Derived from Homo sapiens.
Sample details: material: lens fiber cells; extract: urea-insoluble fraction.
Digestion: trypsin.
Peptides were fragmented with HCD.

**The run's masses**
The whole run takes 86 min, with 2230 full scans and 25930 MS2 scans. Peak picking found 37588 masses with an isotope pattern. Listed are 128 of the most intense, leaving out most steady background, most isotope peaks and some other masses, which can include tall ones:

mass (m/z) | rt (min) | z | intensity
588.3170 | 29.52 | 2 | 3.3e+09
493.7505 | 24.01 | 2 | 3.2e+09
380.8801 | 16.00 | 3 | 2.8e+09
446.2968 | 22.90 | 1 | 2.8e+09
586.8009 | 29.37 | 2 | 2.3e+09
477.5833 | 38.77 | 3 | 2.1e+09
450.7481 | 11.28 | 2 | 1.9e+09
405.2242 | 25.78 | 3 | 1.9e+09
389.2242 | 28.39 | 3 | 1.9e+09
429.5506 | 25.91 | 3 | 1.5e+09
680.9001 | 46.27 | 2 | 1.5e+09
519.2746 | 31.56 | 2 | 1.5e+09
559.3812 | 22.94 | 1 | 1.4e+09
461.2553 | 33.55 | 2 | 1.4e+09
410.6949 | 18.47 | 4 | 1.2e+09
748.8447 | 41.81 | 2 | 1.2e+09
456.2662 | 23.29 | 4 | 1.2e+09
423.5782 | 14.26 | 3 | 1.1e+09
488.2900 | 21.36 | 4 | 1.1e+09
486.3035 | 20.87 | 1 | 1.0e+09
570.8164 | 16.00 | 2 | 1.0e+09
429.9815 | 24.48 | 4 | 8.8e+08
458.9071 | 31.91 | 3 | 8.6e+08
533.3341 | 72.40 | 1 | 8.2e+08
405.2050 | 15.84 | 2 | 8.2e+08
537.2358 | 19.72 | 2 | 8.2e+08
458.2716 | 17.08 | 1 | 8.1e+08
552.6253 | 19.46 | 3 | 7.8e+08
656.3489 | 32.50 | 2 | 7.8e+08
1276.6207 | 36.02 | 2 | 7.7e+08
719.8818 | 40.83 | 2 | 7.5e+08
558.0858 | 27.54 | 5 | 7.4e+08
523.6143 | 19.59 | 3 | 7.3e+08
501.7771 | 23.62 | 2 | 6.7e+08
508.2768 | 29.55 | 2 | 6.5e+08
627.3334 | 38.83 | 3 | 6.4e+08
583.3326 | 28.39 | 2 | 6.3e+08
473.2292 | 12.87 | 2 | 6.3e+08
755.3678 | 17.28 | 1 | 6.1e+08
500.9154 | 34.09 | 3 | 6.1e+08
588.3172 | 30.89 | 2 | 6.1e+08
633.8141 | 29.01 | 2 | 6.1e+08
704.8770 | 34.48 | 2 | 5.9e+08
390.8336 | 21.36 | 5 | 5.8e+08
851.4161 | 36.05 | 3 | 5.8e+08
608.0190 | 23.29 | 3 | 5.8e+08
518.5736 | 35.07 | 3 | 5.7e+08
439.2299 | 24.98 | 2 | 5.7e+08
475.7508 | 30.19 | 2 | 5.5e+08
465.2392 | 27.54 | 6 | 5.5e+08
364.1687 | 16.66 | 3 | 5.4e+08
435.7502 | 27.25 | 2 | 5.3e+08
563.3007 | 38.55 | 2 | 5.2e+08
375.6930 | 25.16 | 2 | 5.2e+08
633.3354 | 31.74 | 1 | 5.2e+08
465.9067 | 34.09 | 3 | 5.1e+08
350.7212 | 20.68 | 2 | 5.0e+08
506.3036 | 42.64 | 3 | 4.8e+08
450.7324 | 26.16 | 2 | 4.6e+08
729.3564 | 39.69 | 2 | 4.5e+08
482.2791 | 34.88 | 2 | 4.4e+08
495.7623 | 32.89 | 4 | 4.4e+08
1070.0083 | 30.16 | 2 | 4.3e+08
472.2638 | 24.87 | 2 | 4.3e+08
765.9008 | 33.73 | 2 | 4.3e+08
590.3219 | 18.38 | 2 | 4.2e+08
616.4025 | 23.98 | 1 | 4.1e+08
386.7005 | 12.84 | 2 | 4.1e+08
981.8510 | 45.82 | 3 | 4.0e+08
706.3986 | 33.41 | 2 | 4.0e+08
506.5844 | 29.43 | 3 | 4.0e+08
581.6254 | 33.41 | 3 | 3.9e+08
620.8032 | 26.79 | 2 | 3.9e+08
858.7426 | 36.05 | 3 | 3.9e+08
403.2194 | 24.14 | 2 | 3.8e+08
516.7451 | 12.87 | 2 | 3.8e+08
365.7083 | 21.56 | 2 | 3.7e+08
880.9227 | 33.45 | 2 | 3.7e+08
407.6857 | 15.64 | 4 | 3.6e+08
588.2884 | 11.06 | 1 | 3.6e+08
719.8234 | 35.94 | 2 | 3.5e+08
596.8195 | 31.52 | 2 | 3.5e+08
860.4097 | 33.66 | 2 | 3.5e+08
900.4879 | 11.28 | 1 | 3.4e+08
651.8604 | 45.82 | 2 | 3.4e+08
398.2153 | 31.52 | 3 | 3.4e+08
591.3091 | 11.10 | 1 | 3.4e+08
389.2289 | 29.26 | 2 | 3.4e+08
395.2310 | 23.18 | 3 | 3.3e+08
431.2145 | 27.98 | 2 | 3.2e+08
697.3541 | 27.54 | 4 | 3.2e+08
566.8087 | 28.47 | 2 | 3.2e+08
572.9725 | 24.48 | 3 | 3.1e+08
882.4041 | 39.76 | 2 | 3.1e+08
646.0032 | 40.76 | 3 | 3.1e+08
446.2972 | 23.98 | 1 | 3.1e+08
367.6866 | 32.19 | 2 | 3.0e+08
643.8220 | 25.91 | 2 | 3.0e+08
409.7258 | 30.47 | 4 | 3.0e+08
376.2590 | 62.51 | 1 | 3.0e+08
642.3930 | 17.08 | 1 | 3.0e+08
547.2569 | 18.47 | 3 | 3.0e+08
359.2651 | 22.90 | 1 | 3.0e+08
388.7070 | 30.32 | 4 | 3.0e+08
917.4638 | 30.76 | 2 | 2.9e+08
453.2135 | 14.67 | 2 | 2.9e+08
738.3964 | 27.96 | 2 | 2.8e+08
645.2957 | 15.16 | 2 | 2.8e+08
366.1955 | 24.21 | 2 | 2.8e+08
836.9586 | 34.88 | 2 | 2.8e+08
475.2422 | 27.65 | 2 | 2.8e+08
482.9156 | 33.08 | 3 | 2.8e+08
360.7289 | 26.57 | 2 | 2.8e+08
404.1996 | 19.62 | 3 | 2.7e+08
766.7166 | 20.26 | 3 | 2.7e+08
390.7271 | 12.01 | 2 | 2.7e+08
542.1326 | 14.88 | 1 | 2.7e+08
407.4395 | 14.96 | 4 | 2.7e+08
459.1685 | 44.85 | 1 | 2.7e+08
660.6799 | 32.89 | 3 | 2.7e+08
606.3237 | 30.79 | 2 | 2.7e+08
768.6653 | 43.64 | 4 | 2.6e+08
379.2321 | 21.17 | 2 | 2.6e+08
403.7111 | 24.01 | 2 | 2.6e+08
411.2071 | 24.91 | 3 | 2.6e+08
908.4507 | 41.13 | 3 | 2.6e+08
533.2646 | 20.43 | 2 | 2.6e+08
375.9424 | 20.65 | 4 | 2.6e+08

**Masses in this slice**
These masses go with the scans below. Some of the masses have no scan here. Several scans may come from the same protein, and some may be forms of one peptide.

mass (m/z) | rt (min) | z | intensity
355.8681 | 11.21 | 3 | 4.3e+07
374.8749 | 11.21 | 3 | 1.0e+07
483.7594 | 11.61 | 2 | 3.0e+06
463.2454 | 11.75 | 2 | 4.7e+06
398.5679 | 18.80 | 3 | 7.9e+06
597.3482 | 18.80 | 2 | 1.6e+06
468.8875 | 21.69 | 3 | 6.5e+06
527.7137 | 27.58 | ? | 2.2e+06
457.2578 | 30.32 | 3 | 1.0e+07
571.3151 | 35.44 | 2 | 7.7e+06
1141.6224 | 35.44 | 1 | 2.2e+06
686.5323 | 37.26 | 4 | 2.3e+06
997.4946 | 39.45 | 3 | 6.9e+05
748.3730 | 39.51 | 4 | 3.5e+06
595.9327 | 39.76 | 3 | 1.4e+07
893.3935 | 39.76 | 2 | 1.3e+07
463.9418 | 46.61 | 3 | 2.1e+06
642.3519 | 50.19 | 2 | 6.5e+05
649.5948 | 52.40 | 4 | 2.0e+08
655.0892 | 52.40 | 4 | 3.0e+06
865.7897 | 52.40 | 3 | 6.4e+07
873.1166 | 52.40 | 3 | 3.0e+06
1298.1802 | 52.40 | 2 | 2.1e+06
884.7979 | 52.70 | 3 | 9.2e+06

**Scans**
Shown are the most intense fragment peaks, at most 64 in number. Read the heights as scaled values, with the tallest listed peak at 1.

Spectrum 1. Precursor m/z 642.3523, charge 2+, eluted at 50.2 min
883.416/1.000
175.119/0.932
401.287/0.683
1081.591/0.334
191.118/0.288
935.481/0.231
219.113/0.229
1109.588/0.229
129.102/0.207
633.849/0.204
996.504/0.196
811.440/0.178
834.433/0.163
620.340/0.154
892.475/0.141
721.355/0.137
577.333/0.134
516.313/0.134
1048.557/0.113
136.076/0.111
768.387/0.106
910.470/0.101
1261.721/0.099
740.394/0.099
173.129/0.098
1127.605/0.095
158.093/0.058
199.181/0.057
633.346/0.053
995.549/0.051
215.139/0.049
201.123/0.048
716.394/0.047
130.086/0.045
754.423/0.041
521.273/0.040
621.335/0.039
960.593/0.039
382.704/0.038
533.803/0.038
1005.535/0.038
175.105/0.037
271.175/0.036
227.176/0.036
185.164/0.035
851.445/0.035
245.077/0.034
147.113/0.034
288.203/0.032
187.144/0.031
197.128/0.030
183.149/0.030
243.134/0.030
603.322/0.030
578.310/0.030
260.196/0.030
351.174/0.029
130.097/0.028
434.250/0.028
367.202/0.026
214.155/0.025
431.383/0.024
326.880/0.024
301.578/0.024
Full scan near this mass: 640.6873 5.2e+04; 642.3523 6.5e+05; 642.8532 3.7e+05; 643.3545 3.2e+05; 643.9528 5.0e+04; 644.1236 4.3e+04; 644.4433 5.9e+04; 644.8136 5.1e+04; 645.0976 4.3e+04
Annotated peaks: {"175.12": "y1", "288.20": "y2", "401.29": "y3", "516.31": "y4", "219.11": "b2", "768.39": "b7", "883.42": "b8", "996.50": "b9", "1109.59": "b10", "158.09": "y1-NH3", "271.18": "y2-NH3", "721.36": "y6-NH3", "834.43": "y7-NH3", "935.48": "y8-NH3", "1048.56": "y9-NH3", "191.12": "a2", "740.39": "a7", "1081.59": "a10", "633.35": "precursor-H2O²⁺", "187.14": "LT-CO internal", "197.13": "LT-H2O internal", "199.18": "IL-CO internal", "215.14": "LT internal", "227.18": "IL internal"}
Ranked matches:
1. AFLTLAEDILR + a sodium ion in place of a proton (+21.982 Da) (site open), 90%
Protein: Ras-related protein Rab-10 (RAB10, P61026)

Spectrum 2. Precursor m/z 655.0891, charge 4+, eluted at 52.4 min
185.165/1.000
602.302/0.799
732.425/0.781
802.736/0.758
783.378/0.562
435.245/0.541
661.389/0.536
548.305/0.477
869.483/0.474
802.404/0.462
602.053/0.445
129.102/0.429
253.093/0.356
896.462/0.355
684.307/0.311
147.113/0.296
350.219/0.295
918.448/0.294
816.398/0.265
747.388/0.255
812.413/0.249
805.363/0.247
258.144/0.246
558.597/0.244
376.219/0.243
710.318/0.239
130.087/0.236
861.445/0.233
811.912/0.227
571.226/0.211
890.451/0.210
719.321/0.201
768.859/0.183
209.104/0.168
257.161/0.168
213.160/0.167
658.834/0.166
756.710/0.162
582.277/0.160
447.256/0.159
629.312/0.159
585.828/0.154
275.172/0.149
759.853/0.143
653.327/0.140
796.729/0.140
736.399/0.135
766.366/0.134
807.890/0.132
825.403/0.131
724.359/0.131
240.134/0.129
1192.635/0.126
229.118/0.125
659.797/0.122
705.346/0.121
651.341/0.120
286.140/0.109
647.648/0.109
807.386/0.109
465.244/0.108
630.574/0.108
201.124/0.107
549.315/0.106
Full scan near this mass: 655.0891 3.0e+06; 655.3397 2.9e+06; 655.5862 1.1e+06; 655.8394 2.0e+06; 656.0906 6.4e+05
Annotated peaks: {"147.11": "y1", "275.17": "y2", "376.22": "y3", "447.26": "y4", "548.31": "y5", "661.39": "y6", "732.43": "y7", "869.48": "y8", "435.25": "y8²⁺", "585.83": "y11²⁺", "651.34": "y12²⁺", "736.40": "y14²⁺", "811.91": "y15²⁺", "861.45": "y16²⁺", "756.71": "y21³⁺", "802.40": "y22³⁺", "602.05": "y22⁴⁺", "213.16": "b2", "350.22": "b3", "465.24": "b4", "783.38": "b7", "896.46": "b8", "658.83": "b12²⁺", "724.36": "b13²⁺", "825.40": "b15²⁺", "629.31": "b17³⁺", "129.10": "y1-H2O", "130.09": "y1-NH3", "257.16": "y2-H2O", "258.14": "y2-NH3", "816.40": "b15-H2O²⁺", "185.17": "a2", "201.12": "TV internal", "209.10": "HA internal", "253.09": "HD internal", "602.30": "y22⁴⁺+i", "802.74": "y22³⁺+i", "812.41": "y15²⁺+i"}
Ranked matches:
1. VIHDNFGIVEGLMTTVHAITATQK plus a sodium ion in place of a proton (+21.982 Da), site not determined, 90%
Protein: Glyceraldehyde-3-phosphate dehydrogenase (GAPDH, P04406)

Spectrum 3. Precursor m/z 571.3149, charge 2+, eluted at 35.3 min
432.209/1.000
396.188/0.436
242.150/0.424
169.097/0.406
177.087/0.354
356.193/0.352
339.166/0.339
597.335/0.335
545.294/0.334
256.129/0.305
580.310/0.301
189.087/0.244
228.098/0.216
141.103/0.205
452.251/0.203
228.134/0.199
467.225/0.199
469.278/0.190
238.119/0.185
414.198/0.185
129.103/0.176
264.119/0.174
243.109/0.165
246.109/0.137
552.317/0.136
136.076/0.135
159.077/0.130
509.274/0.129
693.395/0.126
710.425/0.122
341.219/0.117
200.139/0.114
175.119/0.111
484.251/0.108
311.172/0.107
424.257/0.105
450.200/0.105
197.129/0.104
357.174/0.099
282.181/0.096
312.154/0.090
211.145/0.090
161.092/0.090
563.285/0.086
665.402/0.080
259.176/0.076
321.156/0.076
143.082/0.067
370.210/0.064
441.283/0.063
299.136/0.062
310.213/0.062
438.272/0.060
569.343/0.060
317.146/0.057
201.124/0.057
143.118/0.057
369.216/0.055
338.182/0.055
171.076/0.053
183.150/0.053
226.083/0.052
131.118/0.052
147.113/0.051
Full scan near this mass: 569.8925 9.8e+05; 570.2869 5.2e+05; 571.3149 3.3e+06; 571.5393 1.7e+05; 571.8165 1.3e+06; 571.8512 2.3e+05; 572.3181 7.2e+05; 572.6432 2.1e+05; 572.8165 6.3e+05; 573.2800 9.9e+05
Annotated peaks: {"177.09": "y2", "264.12": "y3", "432.21": "y5", "545.29": "y6", "242.15": "b3", "370.21": "b4", "484.25": "b5", "597.34": "b6", "710.43": "b7", "159.08": "y2-H2O", "246.11": "y3-H2O", "317.15": "y4-H2O", "414.20": "y5-H2O", "467.23": "b5-NH3", "580.31": "b6-NH3", "693.40": "b7-NH3", "569.34": "a6", "238.12": "PAS-H2O internal", "256.13": "PAS internal", "282.18": "IPA internal", "341.22": "NII internal", "356.19": "LQN internal", "369.22": "IPAS internal", "438.27": "NIIP internal", "469.28": "LQNI internal"}
Ranked matches:
1. GALQNIIPASTG, 99%
Protein: Glyceraldehyde-3-phosphate dehydrogenase (GAPDH, P04406)

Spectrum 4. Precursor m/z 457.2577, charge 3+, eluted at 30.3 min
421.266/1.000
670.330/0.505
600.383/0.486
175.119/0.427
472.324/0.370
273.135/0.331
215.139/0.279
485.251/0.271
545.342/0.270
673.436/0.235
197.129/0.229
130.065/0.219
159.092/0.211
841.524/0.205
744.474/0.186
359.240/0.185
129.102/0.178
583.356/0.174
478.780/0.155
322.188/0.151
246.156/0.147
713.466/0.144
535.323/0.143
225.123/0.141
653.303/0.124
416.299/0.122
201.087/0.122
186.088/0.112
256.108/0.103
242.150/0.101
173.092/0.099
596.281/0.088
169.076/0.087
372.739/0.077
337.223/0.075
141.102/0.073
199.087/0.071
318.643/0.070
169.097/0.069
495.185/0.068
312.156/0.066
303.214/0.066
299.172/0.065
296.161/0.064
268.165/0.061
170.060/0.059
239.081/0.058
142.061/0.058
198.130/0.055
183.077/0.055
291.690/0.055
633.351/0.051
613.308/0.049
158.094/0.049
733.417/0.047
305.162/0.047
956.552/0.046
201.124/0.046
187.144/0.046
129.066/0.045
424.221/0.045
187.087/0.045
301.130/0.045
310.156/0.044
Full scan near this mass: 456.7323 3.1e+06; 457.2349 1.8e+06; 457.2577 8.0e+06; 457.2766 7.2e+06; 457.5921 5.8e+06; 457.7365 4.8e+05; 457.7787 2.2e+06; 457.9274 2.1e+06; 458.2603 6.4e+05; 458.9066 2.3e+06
Annotated peaks: {"175.12": "y1", "303.21": "y2", "416.30": "y3", "545.34": "y4", "673.44": "y5", "337.22": "y5²⁺", "744.47": "y6", "372.74": "y6²⁺", "841.52": "y7", "421.27": "y7²⁺", "956.55": "y8", "478.78": "y8²⁺", "535.32": "y9²⁺", "301.13": "b2", "158.09": "y1-NH3", "273.14": "a2", "159.09": "imm(W)"}
Ranked matches:
1. NWLDPAKEIKR, 99%
Protein: Band 4.1-like protein 2 (EPB41L2, O43491)

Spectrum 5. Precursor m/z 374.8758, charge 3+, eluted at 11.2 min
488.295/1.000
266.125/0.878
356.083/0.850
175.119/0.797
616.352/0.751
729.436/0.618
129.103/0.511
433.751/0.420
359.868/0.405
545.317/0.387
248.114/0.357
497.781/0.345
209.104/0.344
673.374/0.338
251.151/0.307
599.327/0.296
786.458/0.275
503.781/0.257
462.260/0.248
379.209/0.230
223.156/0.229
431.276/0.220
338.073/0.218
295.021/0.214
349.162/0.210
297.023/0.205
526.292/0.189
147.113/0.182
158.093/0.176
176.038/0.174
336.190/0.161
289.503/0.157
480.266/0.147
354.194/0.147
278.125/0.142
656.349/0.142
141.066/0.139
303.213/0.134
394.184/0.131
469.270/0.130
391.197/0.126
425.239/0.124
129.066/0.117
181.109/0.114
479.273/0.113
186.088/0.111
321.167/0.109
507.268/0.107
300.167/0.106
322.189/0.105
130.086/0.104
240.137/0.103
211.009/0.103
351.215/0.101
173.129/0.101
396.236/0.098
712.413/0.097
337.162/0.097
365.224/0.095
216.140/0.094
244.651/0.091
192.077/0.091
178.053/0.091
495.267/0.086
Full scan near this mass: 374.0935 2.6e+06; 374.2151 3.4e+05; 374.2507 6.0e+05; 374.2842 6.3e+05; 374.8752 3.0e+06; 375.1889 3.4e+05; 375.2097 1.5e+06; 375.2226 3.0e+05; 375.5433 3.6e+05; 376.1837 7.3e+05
Annotated peaks: {"175.12": "y1", "303.21": "y2", "431.28": "y4", "216.14": "y4²⁺", "488.30": "y5", "244.65": "y5²⁺", "616.35": "y6", "729.44": "y7", "365.22": "y7²⁺", "433.75": "y8²⁺", "289.50": "y8³⁺", "469.27": "y9²⁺", "497.78": "y10²⁺", "129.07": "b1", "186.09": "b2", "394.18": "b4", "507.27": "b5", "599.33": "y6-NH3", "300.17": "y6-NH3²⁺", "712.41": "y7-NH3", "425.24": "y8-NH3²⁺", "158.09": "a2", "479.27": "a5", "266.13": "GAH internal", "322.19": "AHL internal", "379.21": "HLQ internal"}
Ranked matches:
1. (+57.02)-AGAHLQGGAKR, 85%
2. something else, 15%
Protein: Glyceraldehyde-3-phosphate dehydrogenase (GAPDH, P04406)

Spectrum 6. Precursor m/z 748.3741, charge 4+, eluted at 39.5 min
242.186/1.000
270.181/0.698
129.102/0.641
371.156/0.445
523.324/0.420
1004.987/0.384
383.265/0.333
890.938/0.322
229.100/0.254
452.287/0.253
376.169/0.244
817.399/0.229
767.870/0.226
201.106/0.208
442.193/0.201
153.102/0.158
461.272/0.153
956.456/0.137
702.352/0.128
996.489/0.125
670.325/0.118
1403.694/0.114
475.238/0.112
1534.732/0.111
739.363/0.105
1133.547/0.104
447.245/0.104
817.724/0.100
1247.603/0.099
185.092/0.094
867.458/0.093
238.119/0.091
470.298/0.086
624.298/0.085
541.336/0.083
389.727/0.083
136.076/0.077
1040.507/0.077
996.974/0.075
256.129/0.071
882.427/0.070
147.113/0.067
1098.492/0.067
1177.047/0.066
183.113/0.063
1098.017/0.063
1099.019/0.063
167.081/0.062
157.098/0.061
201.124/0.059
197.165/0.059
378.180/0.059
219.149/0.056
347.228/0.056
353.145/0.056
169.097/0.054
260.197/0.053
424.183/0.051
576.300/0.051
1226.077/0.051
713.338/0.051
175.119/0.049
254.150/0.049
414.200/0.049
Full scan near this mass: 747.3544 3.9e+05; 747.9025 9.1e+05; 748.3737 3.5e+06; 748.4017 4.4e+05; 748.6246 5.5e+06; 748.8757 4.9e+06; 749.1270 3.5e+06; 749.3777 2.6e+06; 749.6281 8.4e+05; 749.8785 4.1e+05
Annotated peaks: {"147.11": "y1", "260.20": "y2", "347.23": "y3", "461.27": "y4", "576.30": "y5", "739.36": "y6", "867.46": "y7", "1247.60": "y10", "1403.69": "y12", "702.35": "y12²⁺", "1534.73": "y13", "767.87": "y13²⁺", "817.40": "y14²⁺", "890.94": "y15²⁺", "956.46": "y16²⁺", "1004.99": "y17²⁺", "670.33": "y17³⁺", "1040.51": "y18²⁺", "1098.02": "y19²⁺", "1177.05": "y21²⁺", "157.10": "b1", "270.18": "b2", "383.27": "b3", "470.30": "b4", "541.34": "b5", "882.43": "y15-NH3²⁺", "452.29": "b4-H2O", "523.32": "b5-H2O", "129.10": "a1", "242.19": "a2", "167.08": "PS-H2O internal", "169.10": "AP internal", "183.11": "IS-H2O internal", "185.09": "PS internal", "201.11": "PM-CO internal", "201.12": "IS internal", "229.10": "PM internal", "238.12": "SAP-H2O internal", "256.13": "SAP internal", "371.16": "PSAD internal", "376.17": "PMF internal", "442.19": "PSADA internal", "475.24": "PMFV internal", "136.08": "imm(Y)"}
Ranked matches:
1. (+57.02)-VIISAPSADAPMFVMGVNHEKYDNSLK, 90%
Protein: Glyceraldehyde-3-phosphate dehydrogenase (GAPDH, P04406)

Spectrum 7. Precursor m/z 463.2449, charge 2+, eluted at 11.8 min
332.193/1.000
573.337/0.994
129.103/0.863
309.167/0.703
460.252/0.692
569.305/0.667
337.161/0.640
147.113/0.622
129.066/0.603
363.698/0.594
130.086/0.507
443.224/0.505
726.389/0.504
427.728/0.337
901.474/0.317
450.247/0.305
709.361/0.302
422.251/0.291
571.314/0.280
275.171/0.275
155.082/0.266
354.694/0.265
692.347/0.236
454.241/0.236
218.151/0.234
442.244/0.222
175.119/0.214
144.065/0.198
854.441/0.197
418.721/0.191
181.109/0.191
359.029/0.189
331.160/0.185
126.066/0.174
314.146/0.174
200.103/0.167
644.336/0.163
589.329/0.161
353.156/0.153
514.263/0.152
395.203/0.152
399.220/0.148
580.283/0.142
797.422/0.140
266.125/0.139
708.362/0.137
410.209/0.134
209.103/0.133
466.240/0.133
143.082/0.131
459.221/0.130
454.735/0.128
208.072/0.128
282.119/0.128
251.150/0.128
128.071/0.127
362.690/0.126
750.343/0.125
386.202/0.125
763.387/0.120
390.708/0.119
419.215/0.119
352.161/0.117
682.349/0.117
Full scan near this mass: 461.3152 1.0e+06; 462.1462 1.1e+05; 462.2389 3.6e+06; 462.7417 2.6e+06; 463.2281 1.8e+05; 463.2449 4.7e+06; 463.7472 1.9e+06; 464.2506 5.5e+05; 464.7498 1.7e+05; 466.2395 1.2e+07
Annotated peaks: {"147.11": "y1", "218.15": "y2", "275.17": "y3", "332.19": "y4", "460.25": "y5", "573.34": "y6", "726.39": "y7", "363.70": "y7²⁺", "797.42": "y8", "399.22": "y8²⁺", "854.44": "y9", "427.73": "y9²⁺", "129.07": "b2", "200.10": "b3", "353.16": "b4", "466.24": "b5", "129.10": "y1-H2O", "130.09": "y1-NH3", "443.22": "y5-NH3", "709.36": "y7-NH3", "390.71": "y8-NH3²⁺", "419.22": "y9-NH3²⁺", "454.24": "precursor-H2O²⁺", "454.74": "precursor-NH3²⁺", "282.12": "GAH(+15.99) internal", "314.15": "QGGA internal", "395.20": "H(+15.99)LQ internal"}
Ranked matches:
1. AGAH(+15.99)LQGGAK, 75%
2. something else, 25%
Protein: Glyceraldehyde-3-phosphate dehydrogenase (GAPDH, P04406), if the peptide is right

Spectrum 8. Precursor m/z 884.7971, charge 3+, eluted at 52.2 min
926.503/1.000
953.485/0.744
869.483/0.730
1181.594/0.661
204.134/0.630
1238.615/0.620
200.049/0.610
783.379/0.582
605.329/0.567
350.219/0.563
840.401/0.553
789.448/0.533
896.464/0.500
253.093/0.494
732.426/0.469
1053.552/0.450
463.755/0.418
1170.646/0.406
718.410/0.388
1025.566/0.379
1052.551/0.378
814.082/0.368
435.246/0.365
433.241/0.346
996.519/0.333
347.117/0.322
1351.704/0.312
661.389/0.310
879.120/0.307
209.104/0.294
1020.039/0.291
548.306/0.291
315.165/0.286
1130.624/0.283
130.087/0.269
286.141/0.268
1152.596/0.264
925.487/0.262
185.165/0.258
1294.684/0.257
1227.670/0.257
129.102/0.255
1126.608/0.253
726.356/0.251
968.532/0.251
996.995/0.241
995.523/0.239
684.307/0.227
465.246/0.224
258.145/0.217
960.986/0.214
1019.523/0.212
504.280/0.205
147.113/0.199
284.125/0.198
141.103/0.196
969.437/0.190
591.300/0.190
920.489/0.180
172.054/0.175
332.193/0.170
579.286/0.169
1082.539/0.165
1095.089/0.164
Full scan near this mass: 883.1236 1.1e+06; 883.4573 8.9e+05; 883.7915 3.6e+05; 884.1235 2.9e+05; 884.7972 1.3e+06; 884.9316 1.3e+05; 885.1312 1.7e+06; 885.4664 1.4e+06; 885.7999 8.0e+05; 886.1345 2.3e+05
Annotated peaks: none
Ranked matches: no confident match

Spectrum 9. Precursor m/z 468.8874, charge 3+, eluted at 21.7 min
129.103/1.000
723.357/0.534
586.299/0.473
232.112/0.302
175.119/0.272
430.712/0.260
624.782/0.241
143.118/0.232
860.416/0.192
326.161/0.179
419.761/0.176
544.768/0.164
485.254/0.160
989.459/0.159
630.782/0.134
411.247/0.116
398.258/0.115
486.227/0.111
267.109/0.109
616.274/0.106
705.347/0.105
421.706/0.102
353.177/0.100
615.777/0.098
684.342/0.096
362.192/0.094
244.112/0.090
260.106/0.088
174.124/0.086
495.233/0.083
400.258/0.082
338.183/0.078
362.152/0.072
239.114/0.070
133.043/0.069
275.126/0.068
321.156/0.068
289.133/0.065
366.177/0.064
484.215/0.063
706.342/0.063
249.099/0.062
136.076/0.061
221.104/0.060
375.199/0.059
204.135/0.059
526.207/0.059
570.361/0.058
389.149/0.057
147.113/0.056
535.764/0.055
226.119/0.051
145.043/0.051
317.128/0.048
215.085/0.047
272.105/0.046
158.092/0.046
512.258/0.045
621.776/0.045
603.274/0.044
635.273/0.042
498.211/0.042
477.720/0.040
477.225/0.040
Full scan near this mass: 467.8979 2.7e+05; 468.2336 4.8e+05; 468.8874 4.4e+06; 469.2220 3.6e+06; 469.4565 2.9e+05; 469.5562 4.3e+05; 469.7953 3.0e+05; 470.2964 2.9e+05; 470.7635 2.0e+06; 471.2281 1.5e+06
Annotated peaks: {"175.12": "y1", "338.18": "y2", "485.25": "y3", "586.30": "y4", "723.36": "y5", "860.42": "y6", "430.71": "y6²⁺", "989.46": "y7", "495.23": "y7²⁺", "544.77": "y8²⁺", "624.78": "y9²⁺", "317.13": "b2", "615.78": "b9²⁺", "158.09": "y1-NH3", "321.16": "y2-NH3", "705.35": "y5-H2O", "353.18": "y5-H2O²⁺", "421.71": "y6-H2O²⁺", "486.23": "y7-H2O²⁺", "535.76": "y8-H2O²⁺", "616.27": "y9-NH3²⁺", "129.10": "a1", "289.13": "a2", "221.10": "HT-H2O internal", "232.11": "C(+57.02)V-CO internal", "239.11": "HT internal", "249.10": "EH-H2O internal", "260.11": "C(+57.02)V internal", "267.11": "EH internal", "275.13": "HH internal", "366.18": "VEH internal", "389.15": "C(+57.02)VE internal", "526.21": "C(+57.02)VEH internal", "133.04": "imm(C(cam))", "136.08": "imm(Y)"}
Ranked matches:
1. (+57.02)-VC(+57.02)VEHHTFYR, 90%
Protein: Band 4.1-like protein 2 (EPB41L2, O43491)

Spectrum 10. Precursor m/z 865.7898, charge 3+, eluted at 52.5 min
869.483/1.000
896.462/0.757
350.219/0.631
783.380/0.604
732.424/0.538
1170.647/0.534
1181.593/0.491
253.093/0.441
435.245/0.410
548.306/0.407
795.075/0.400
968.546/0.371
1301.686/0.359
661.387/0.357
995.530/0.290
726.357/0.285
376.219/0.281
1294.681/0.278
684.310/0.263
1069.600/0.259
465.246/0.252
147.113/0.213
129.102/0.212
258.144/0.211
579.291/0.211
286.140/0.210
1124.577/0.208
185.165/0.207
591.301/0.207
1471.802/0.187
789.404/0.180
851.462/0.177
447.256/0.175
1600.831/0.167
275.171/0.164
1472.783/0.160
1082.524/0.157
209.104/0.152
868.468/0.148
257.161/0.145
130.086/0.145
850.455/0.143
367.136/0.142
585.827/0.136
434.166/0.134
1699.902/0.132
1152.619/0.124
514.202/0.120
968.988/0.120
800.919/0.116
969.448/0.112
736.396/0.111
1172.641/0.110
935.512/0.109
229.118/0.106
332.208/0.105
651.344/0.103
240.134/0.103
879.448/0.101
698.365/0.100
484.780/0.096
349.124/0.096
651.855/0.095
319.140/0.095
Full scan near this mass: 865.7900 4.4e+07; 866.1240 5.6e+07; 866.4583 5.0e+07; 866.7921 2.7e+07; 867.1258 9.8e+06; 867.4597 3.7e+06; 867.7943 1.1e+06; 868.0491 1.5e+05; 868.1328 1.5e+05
Relative to scan 2, this peptide measures about 21.98 Da lighter. Shared peaks include scan 2's y5, y6, y7, y8, y8²⁺, y11²⁺, y12²⁺ and y14²⁺. Shifted by that mass, divided by the ion's charge: that scan's y15²⁺ to 800.92, y16²⁺ to 850.46, y22³⁺ to 795.08.
Annotated peaks: {"147.11": "y1", "275.17": "y2", "376.22": "y3", "447.26": "y4", "548.31": "y5", "661.39": "y6", "732.42": "y7", "869.48": "y8", "435.25": "y8²⁺", "968.55": "y9", "484.78": "y9²⁺", "1069.60": "y10", "1170.65": "y11", "585.83": "y11²⁺", "1301.69": "y12", "651.34": "y12²⁺", "1471.80": "y14", "736.40": "y14²⁺", "1600.83": "y15", "800.92": "y15²⁺", "1699.90": "y16", "850.46": "y16²⁺", "935.51": "y18²⁺", "795.08": "y22³⁺", "350.22": "b3", "465.25": "b4", "579.29": "b5", "726.36": "b6", "783.38": "b7", "896.46": "b8", "995.53": "b9", "1124.58": "b10", "1181.59": "b11", "591.30": "b11²⁺", "1294.68": "b12", "129.10": "y1-H2O", "130.09": "y1-NH3", "257.16": "y2-H2O", "258.14": "y2-NH3", "332.21": "b3-H2O", "185.17": "a2", "698.37": "a6", "868.47": "a8", "209.10": "HA internal", "229.12": "VE internal", "253.09": "HD internal", "286.14": "VEG internal", "319.14": "NFG internal", "367.14": "HDN internal", "434.17": "DNFG internal", "514.20": "HDNF internal"}
Ranked matches:
1. VIHDNFGIVEGLMTTVHAITATQK, 99%
Protein: Glyceraldehyde-3-phosphate dehydrogenase (GAPDH, P04406)

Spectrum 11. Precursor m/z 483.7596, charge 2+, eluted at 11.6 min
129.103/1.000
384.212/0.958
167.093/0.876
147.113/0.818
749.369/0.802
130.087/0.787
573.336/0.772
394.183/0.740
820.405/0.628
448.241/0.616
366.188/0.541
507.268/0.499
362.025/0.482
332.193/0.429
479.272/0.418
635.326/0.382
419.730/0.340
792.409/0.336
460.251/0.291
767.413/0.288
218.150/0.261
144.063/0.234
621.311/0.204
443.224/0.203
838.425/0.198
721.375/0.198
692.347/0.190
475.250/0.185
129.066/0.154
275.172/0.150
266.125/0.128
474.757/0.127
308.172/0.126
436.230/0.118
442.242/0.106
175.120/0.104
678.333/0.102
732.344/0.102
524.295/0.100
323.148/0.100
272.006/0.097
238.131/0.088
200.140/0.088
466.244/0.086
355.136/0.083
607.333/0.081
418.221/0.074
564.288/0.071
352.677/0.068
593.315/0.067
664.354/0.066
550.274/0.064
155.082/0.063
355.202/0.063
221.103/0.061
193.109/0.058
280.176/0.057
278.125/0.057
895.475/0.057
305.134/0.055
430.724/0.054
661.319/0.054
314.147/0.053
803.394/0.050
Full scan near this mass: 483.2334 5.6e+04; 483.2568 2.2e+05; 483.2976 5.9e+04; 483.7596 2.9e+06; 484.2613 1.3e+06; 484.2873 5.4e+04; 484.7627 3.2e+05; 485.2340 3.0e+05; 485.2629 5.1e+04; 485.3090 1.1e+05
Compared with scan 5, the neutral mass is about 156.10 Da lighter. The peaks in common include that scan's b4 and b5. Shifted by that mass: scan 5's y2 to 147.11 (y1 here), y4 to 275.17 (y3 here), y5 to 332.19 (y4 here), y6 to 460.25 (y5 here), y7 to 573.34 (y6 here).
Annotated peaks: {"147.11": "y1", "218.15": "y2", "275.17": "y3", "332.19": "y4", "460.25": "y5", "573.34": "y6", "767.41": "y7", "384.21": "y7²⁺", "419.73": "y8²⁺", "895.48": "y9", "448.24": "y9²⁺", "129.07": "b2", "394.18": "b4", "507.27": "b5", "635.33": "b6", "692.35": "b7", "749.37": "b8", "820.41": "b9", "129.10": "y1-H2O", "130.09": "y1-NH3", "200.14": "y2-H2O", "443.22": "y5-NH3", "732.34": "b8-NH3", "366.19": "a4", "479.27": "a5", "607.33": "a6", "664.35": "a7", "721.38": "a8", "792.41": "a9", "474.76": "precursor-H2O²⁺", "475.25": "precursor-NH3²⁺", "238.13": "AH(+57.02)-CO internal", "266.13": "AH(+57.02) internal", "280.18": "H(+57.02)L-CO internal", "308.17": "H(+57.02)L internal", "314.15": "QGGA internal", "323.15": "GAH(+57.02) internal", "436.23": "H(+57.02)LQ internal"}
Ranked matches:
1. AGAH(+57.02)LQGGAK, 90%
Protein: Glyceraldehyde-3-phosphate dehydrogenase (GAPDH, P04406)

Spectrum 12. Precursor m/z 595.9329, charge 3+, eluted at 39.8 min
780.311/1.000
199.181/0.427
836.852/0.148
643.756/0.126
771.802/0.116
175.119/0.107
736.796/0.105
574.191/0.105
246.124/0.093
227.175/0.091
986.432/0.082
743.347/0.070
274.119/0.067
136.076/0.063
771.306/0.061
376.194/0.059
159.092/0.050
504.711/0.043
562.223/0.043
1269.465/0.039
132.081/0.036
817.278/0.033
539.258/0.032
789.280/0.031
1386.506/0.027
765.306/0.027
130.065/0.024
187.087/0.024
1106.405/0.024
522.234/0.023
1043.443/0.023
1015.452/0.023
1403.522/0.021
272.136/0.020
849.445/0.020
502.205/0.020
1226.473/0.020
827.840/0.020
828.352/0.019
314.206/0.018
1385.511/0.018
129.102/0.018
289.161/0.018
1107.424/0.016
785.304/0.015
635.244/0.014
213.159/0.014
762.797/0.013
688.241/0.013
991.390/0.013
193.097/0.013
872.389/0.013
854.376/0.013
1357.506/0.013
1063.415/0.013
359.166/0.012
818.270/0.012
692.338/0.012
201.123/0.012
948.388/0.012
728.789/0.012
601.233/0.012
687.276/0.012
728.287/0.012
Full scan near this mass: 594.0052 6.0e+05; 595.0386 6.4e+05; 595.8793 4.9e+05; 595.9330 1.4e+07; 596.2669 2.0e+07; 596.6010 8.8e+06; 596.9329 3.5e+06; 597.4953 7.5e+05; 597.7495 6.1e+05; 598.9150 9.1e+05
Annotated peaks: {"175.12": "y1", "289.16": "y2", "376.19": "y3", "539.26": "y4", "743.35": "y6", "872.39": "y7", "986.43": "y8", "562.22": "y9²⁺", "643.76": "y10²⁺", "736.80": "y11²⁺", "780.31": "y12²⁺", "836.85": "y13²⁺", "227.18": "b2", "314.21": "b3", "1043.44": "b8", "272.14": "y2-NH3", "359.17": "y3-NH3", "522.23": "y4-NH3", "854.38": "y7-H2O", "1106.41": "y9-NH3", "635.24": "y10-NH3²⁺", "728.29": "y11-NH3²⁺", "771.31": "y12-H2O²⁺", "771.80": "y12-NH3²⁺", "827.84": "y13-H2O²⁺", "199.18": "a2", "1015.45": "a8", "201.12": "IS internal", "246.12": "SW-CO internal", "274.12": "SW internal", "574.19": "SWYD(+21.98) internal", "136.08": "imm(Y)", "159.09": "imm(W)", "728.79": "y11-NH3²⁺+i"}
Ranked matches:
1. LISWYDNEFGYSNR with a sodium ion in place of a proton (+21.982 Da); the site is not settled, 90%
Protein: Glyceraldehyde-3-phosphate dehydrogenase (GAPDH, P04406)

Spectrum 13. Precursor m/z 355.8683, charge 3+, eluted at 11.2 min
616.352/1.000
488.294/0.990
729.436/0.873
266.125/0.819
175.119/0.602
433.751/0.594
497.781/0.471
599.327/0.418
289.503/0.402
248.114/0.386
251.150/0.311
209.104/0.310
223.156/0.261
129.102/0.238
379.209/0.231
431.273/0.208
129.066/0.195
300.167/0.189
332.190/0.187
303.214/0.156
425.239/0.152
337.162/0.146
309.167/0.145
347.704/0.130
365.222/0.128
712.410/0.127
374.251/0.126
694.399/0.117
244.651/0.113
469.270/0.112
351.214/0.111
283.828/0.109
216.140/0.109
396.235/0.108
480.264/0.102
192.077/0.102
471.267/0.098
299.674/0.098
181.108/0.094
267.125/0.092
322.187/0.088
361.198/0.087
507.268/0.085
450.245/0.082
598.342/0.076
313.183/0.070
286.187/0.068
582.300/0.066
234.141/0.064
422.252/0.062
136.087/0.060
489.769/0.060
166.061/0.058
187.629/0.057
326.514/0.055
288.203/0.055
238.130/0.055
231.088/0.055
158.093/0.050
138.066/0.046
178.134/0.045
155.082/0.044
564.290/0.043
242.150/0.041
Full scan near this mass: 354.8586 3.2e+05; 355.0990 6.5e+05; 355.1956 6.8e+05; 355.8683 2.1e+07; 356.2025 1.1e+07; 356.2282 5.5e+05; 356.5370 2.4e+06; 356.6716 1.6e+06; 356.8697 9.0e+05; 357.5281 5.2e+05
Against scan 5, the neutral mass is about 57.02 Da lighter. Shared peaks include that scan's y5²⁺, y6, y7, y7²⁺, y8²⁺, y8³⁺, y9²⁺ and y10²⁺. Moved by the same mass: scan 5's b2 to 129.07, b4 to 337.16, b5 to 450.25.
Annotated peaks: {"175.12": "y1", "303.21": "y2", "374.25": "y3", "187.63": "y3²⁺", "431.27": "y4", "216.14": "y4²⁺", "488.29": "y5", "244.65": "y5²⁺", "616.35": "y6", "729.44": "y7", "365.22": "y7²⁺", "433.75": "y8²⁺", "289.50": "y8³⁺", "469.27": "y9²⁺", "313.18": "y9³⁺", "497.78": "y10²⁺", "332.19": "y10³⁺", "129.07": "b2", "337.16": "b4", "450.25": "b5", "158.09": "y1-NH3", "286.19": "y2-NH3", "471.27": "y5-NH3", "599.33": "y6-NH3", "300.17": "y6-NH3²⁺", "712.41": "y7-NH3", "425.24": "y8-NH3²⁺", "309.17": "a4", "422.25": "a5", "181.11": "AH-CO internal", "209.10": "AH internal", "223.16": "HL-CO internal", "242.15": "LQ internal", "251.15": "HL internal", "266.13": "GAH internal", "322.19": "AHL internal", "379.21": "HLQ internal"}
Ranked matches:
1. AGAHLQGGAKR, 99%
Protein: Glyceraldehyde-3-phosphate dehydrogenase (GAPDH, P04406)

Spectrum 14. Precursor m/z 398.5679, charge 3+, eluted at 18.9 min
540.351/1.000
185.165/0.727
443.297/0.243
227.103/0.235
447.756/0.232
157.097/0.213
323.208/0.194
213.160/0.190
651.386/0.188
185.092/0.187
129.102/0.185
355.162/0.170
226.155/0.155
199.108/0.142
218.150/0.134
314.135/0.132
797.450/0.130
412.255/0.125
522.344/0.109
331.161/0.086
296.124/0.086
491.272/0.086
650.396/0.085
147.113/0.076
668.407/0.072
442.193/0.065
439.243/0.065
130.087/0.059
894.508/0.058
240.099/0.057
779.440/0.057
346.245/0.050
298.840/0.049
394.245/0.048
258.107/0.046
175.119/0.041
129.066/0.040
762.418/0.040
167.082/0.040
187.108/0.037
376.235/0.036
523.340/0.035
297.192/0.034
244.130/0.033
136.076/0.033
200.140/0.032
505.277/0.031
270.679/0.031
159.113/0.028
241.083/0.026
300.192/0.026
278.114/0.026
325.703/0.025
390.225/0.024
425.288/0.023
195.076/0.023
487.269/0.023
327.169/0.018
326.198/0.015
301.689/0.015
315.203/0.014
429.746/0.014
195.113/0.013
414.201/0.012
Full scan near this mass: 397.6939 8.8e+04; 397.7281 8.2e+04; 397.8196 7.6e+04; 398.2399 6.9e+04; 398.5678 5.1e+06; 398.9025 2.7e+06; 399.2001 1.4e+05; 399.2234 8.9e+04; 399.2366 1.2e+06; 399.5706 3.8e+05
Annotated peaks: {"147.11": "y1", "218.15": "y2", "346.25": "y3", "443.30": "y4", "540.35": "y5", "270.68": "y5²⁺", "668.41": "y6", "797.45": "y7", "894.51": "y8", "447.76": "y8²⁺", "298.84": "y8³⁺", "491.27": "y9²⁺", "213.16": "b2", "300.19": "b3", "129.10": "y1-H2O", "130.09": "y1-NH3", "200.14": "y2-H2O", "425.29": "y4-H2O", "651.39": "y6-NH3", "326.20": "y6-NH3²⁺", "779.44": "y7-H2O", "390.23": "y7-H2O²⁺", "439.24": "y8-NH3²⁺", "185.17": "a2", "157.10": "SP-CO internal", "159.11": "VS-CO internal", "167.08": "SP-H2O internal", "185.09": "SP internal", "187.11": "VS internal", "195.11": "PP internal", "199.11": "PE-CO internal", "226.16": "PK internal", "227.10": "PE internal", "240.10": "EQ-H2O internal", "258.11": "EQ internal", "296.12": "SPE-H2O internal", "297.19": "PKA internal", "314.14": "SPE internal", "323.21": "PPK internal", "355.16": "PEQ internal", "394.25": "PPKA internal", "442.19": "SPEQ internal"}
Ranked matches:
1. LVSPEQPPKAK, 99%
Protein: Band 4.1-like protein 2 (EPB41L2, O43491)

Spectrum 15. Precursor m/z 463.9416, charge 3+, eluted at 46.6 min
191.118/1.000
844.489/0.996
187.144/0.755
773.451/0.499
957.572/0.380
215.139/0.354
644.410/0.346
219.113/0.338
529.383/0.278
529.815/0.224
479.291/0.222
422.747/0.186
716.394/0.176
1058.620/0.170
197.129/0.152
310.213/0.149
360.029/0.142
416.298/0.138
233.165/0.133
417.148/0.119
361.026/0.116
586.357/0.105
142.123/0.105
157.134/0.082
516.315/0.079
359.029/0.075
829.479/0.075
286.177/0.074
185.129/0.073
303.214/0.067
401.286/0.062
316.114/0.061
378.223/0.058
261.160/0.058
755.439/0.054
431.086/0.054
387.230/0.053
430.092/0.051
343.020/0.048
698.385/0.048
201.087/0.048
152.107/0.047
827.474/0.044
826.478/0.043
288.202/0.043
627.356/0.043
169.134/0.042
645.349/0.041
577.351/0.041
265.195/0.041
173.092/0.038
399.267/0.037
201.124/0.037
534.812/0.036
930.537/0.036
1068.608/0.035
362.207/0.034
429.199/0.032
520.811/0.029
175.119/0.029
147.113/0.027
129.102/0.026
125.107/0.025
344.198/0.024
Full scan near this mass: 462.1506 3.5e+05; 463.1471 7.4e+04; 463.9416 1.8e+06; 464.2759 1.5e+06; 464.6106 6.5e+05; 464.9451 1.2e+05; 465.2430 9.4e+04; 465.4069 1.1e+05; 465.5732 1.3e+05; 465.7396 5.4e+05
Annotated peaks: {"147.11": "y1", "303.21": "y2", "416.30": "y3", "529.38": "y4", "265.20": "y4²⁺", "644.41": "y5", "773.45": "y6", "387.23": "y6²⁺", "844.49": "y7", "422.75": "y7²⁺", "957.57": "y8", "479.29": "y8²⁺", "1058.62": "y9", "529.82": "y9²⁺", "586.36": "y10²⁺", "219.11": "b2", "129.10": "y1-H2O", "399.27": "y3-NH3", "755.44": "y6-H2O", "378.22": "y6-H2O²⁺", "826.48": "y7-H2O", "520.81": "y9-H2O²⁺", "577.35": "y10-H2O²⁺", "191.12": "a2", "157.13": "LA-CO internal", "173.09": "AE-CO internal", "185.13": "LA internal", "187.14": "LT-CO internal", "197.13": "LT-H2O internal", "201.09": "AE internal", "215.14": "LT internal", "233.17": "FL-CO internal", "261.16": "FL internal", "286.18": "TLA internal", "316.11": "AED internal", "344.20": "FLT-H2O internal", "362.21": "FLT internal", "429.20": "LAED internal", "827.47": "y7-H2O+i"}
Ranked matches:
1. AFLTLAEDILRK, 99%
Protein: Ras-related protein Rab-10 (RAB10, P61026)

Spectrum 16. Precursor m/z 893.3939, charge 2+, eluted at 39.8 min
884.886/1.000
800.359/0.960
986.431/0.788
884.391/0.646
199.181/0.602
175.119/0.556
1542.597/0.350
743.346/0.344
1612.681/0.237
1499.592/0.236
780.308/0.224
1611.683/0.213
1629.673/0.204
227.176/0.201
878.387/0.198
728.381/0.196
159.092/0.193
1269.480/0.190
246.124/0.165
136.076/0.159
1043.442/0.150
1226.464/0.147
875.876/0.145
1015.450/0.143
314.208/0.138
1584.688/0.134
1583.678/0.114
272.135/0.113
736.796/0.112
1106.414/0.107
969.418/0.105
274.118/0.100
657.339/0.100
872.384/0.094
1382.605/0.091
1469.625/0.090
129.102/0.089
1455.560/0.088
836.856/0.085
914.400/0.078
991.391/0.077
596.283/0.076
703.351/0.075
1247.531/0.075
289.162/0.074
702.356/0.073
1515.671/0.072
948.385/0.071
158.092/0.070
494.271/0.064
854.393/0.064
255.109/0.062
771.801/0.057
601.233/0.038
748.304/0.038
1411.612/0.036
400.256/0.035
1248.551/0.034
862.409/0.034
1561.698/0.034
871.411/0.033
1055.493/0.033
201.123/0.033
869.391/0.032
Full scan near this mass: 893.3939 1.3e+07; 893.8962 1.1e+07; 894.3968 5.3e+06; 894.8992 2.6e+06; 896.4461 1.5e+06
The same neutral mass as scan 12, at another charge and at about the same time. Shared peaks include that scan's y1, y2, y6, y7, y8, y11²⁺, y12²⁺ and y13²⁺.
Annotated peaks: {"175.12": "y1", "289.16": "y2", "596.28": "y5", "743.35": "y6", "872.38": "y7", "986.43": "y8", "736.80": "y11²⁺", "780.31": "y12²⁺", "836.86": "y13²⁺", "227.18": "b2", "314.21": "b3", "800.36": "b6", "914.40": "b7", "1043.44": "b8", "1247.53": "b10", "1611.68": "b13", "158.09": "y1-NH3", "272.14": "y2-NH3", "969.42": "y8-NH3", "1106.41": "y9-NH3", "1269.48": "y10-NH3", "1455.56": "y11-NH3", "1542.60": "y12-NH3", "771.80": "y12-NH3²⁺", "199.18": "a2", "1015.45": "a8", "1583.68": "a13", "884.39": "precursor-H2O²⁺", "884.89": "precursor-NH3²⁺", "201.12": "IS internal", "246.12": "SW-CO internal", "274.12": "SW internal", "136.08": "imm(Y)", "159.09": "imm(W)", "1584.69": "a13+i", "1612.68": "b13+i"}
Ranked matches:
1. LISWYDNEFGYSNR with a sodium ion in place of a proton (+21.982 Da); the site is not settled, 90%
Protein: Glyceraldehyde-3-phosphate dehydrogenase (GAPDH, P04406)

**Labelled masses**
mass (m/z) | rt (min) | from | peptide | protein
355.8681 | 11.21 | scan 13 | AGAHLQGGAKR | GAPDH
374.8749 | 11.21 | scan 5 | (+57.02)-AGAHLQGGAKR | GAPDH
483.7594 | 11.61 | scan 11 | AGAH(+57.02)LQGGAK | GAPDH
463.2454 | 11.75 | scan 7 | AGAH(+15.99)LQGGAK (uncertain) | GAPDH, if the peptide is right
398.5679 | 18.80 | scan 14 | LVSPEQPPKAK | EPB41L2
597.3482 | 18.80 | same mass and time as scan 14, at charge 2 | LVSPEQPPKAK | EPB41L2
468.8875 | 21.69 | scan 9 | (+57.02)-VC(+57.02)VEHHTFYR | EPB41L2
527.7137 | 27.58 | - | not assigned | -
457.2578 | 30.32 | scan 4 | NWLDPAKEIKR | EPB41L2
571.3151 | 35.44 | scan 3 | GALQNIIPASTG | GAPDH
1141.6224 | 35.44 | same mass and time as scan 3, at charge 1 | GALQNIIPASTG | GAPDH
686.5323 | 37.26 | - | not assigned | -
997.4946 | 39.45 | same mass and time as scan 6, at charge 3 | (+57.02)-VIISAPSADAPMFVMGVNHEKYDNSLK | GAPDH
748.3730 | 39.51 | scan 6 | (+57.02)-VIISAPSADAPMFVMGVNHEKYDNSLK | GAPDH
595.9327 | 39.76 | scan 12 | LISWYDNEFGYSNR with a sodium ion in place of a proton (+21.982 Da); the site is not settled | GAPDH
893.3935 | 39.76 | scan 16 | LISWYDNEFGYSNR plus a sodium ion in place of a proton (+21.982 Da), site not determined | GAPDH
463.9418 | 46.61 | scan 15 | AFLTLAEDILRK | RAB10
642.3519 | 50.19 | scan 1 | AFLTLAEDILR with a sodium ion in place of a proton (+21.982 Da) (unlocalised) | RAB10
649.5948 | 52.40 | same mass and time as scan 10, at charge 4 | VIHDNFGIVEGLMTTVHAITATQK | GAPDH
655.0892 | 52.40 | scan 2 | VIHDNFGIVEGLMTTVHAITATQK plus a sodium ion in place of a proton (+21.982 Da), site not determined | GAPDH
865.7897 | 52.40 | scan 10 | VIHDNFGIVEGLMTTVHAITATQK | GAPDH
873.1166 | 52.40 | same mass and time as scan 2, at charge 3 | VIHDNFGIVEGLMTTVHAITATQK, carrying a sodium ion in place of a proton (+21.982 Da) at an undetermined site | GAPDH
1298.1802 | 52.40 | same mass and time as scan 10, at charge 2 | VIHDNFGIVEGLMTTVHAITATQK | GAPDH
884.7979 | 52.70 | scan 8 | not assigned | -

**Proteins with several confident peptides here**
- Scans 1 and 15: 2 peptides of Ras-related protein Rab-10 (RAB10, P61026). These scans cover residues 162-173 of its 200 residues.
- Scans 2, 3, 5, 6, 10, 11, 12, 13 and 16: 6 peptides of Glyceraldehyde-3-phosphate dehydrogenase (GAPDH, P04406). These scans cover residues 108-145, 163-186, 201-212 and 310-323 of its 335 residues. Scan 7 may belong here too.
- Scans 4, 9 and 14: 3 peptides of Band 4.1-like protein 2 (EPB41L2, O43491). These scans cover residues 271-281 and 487-507 of its 1005 residues.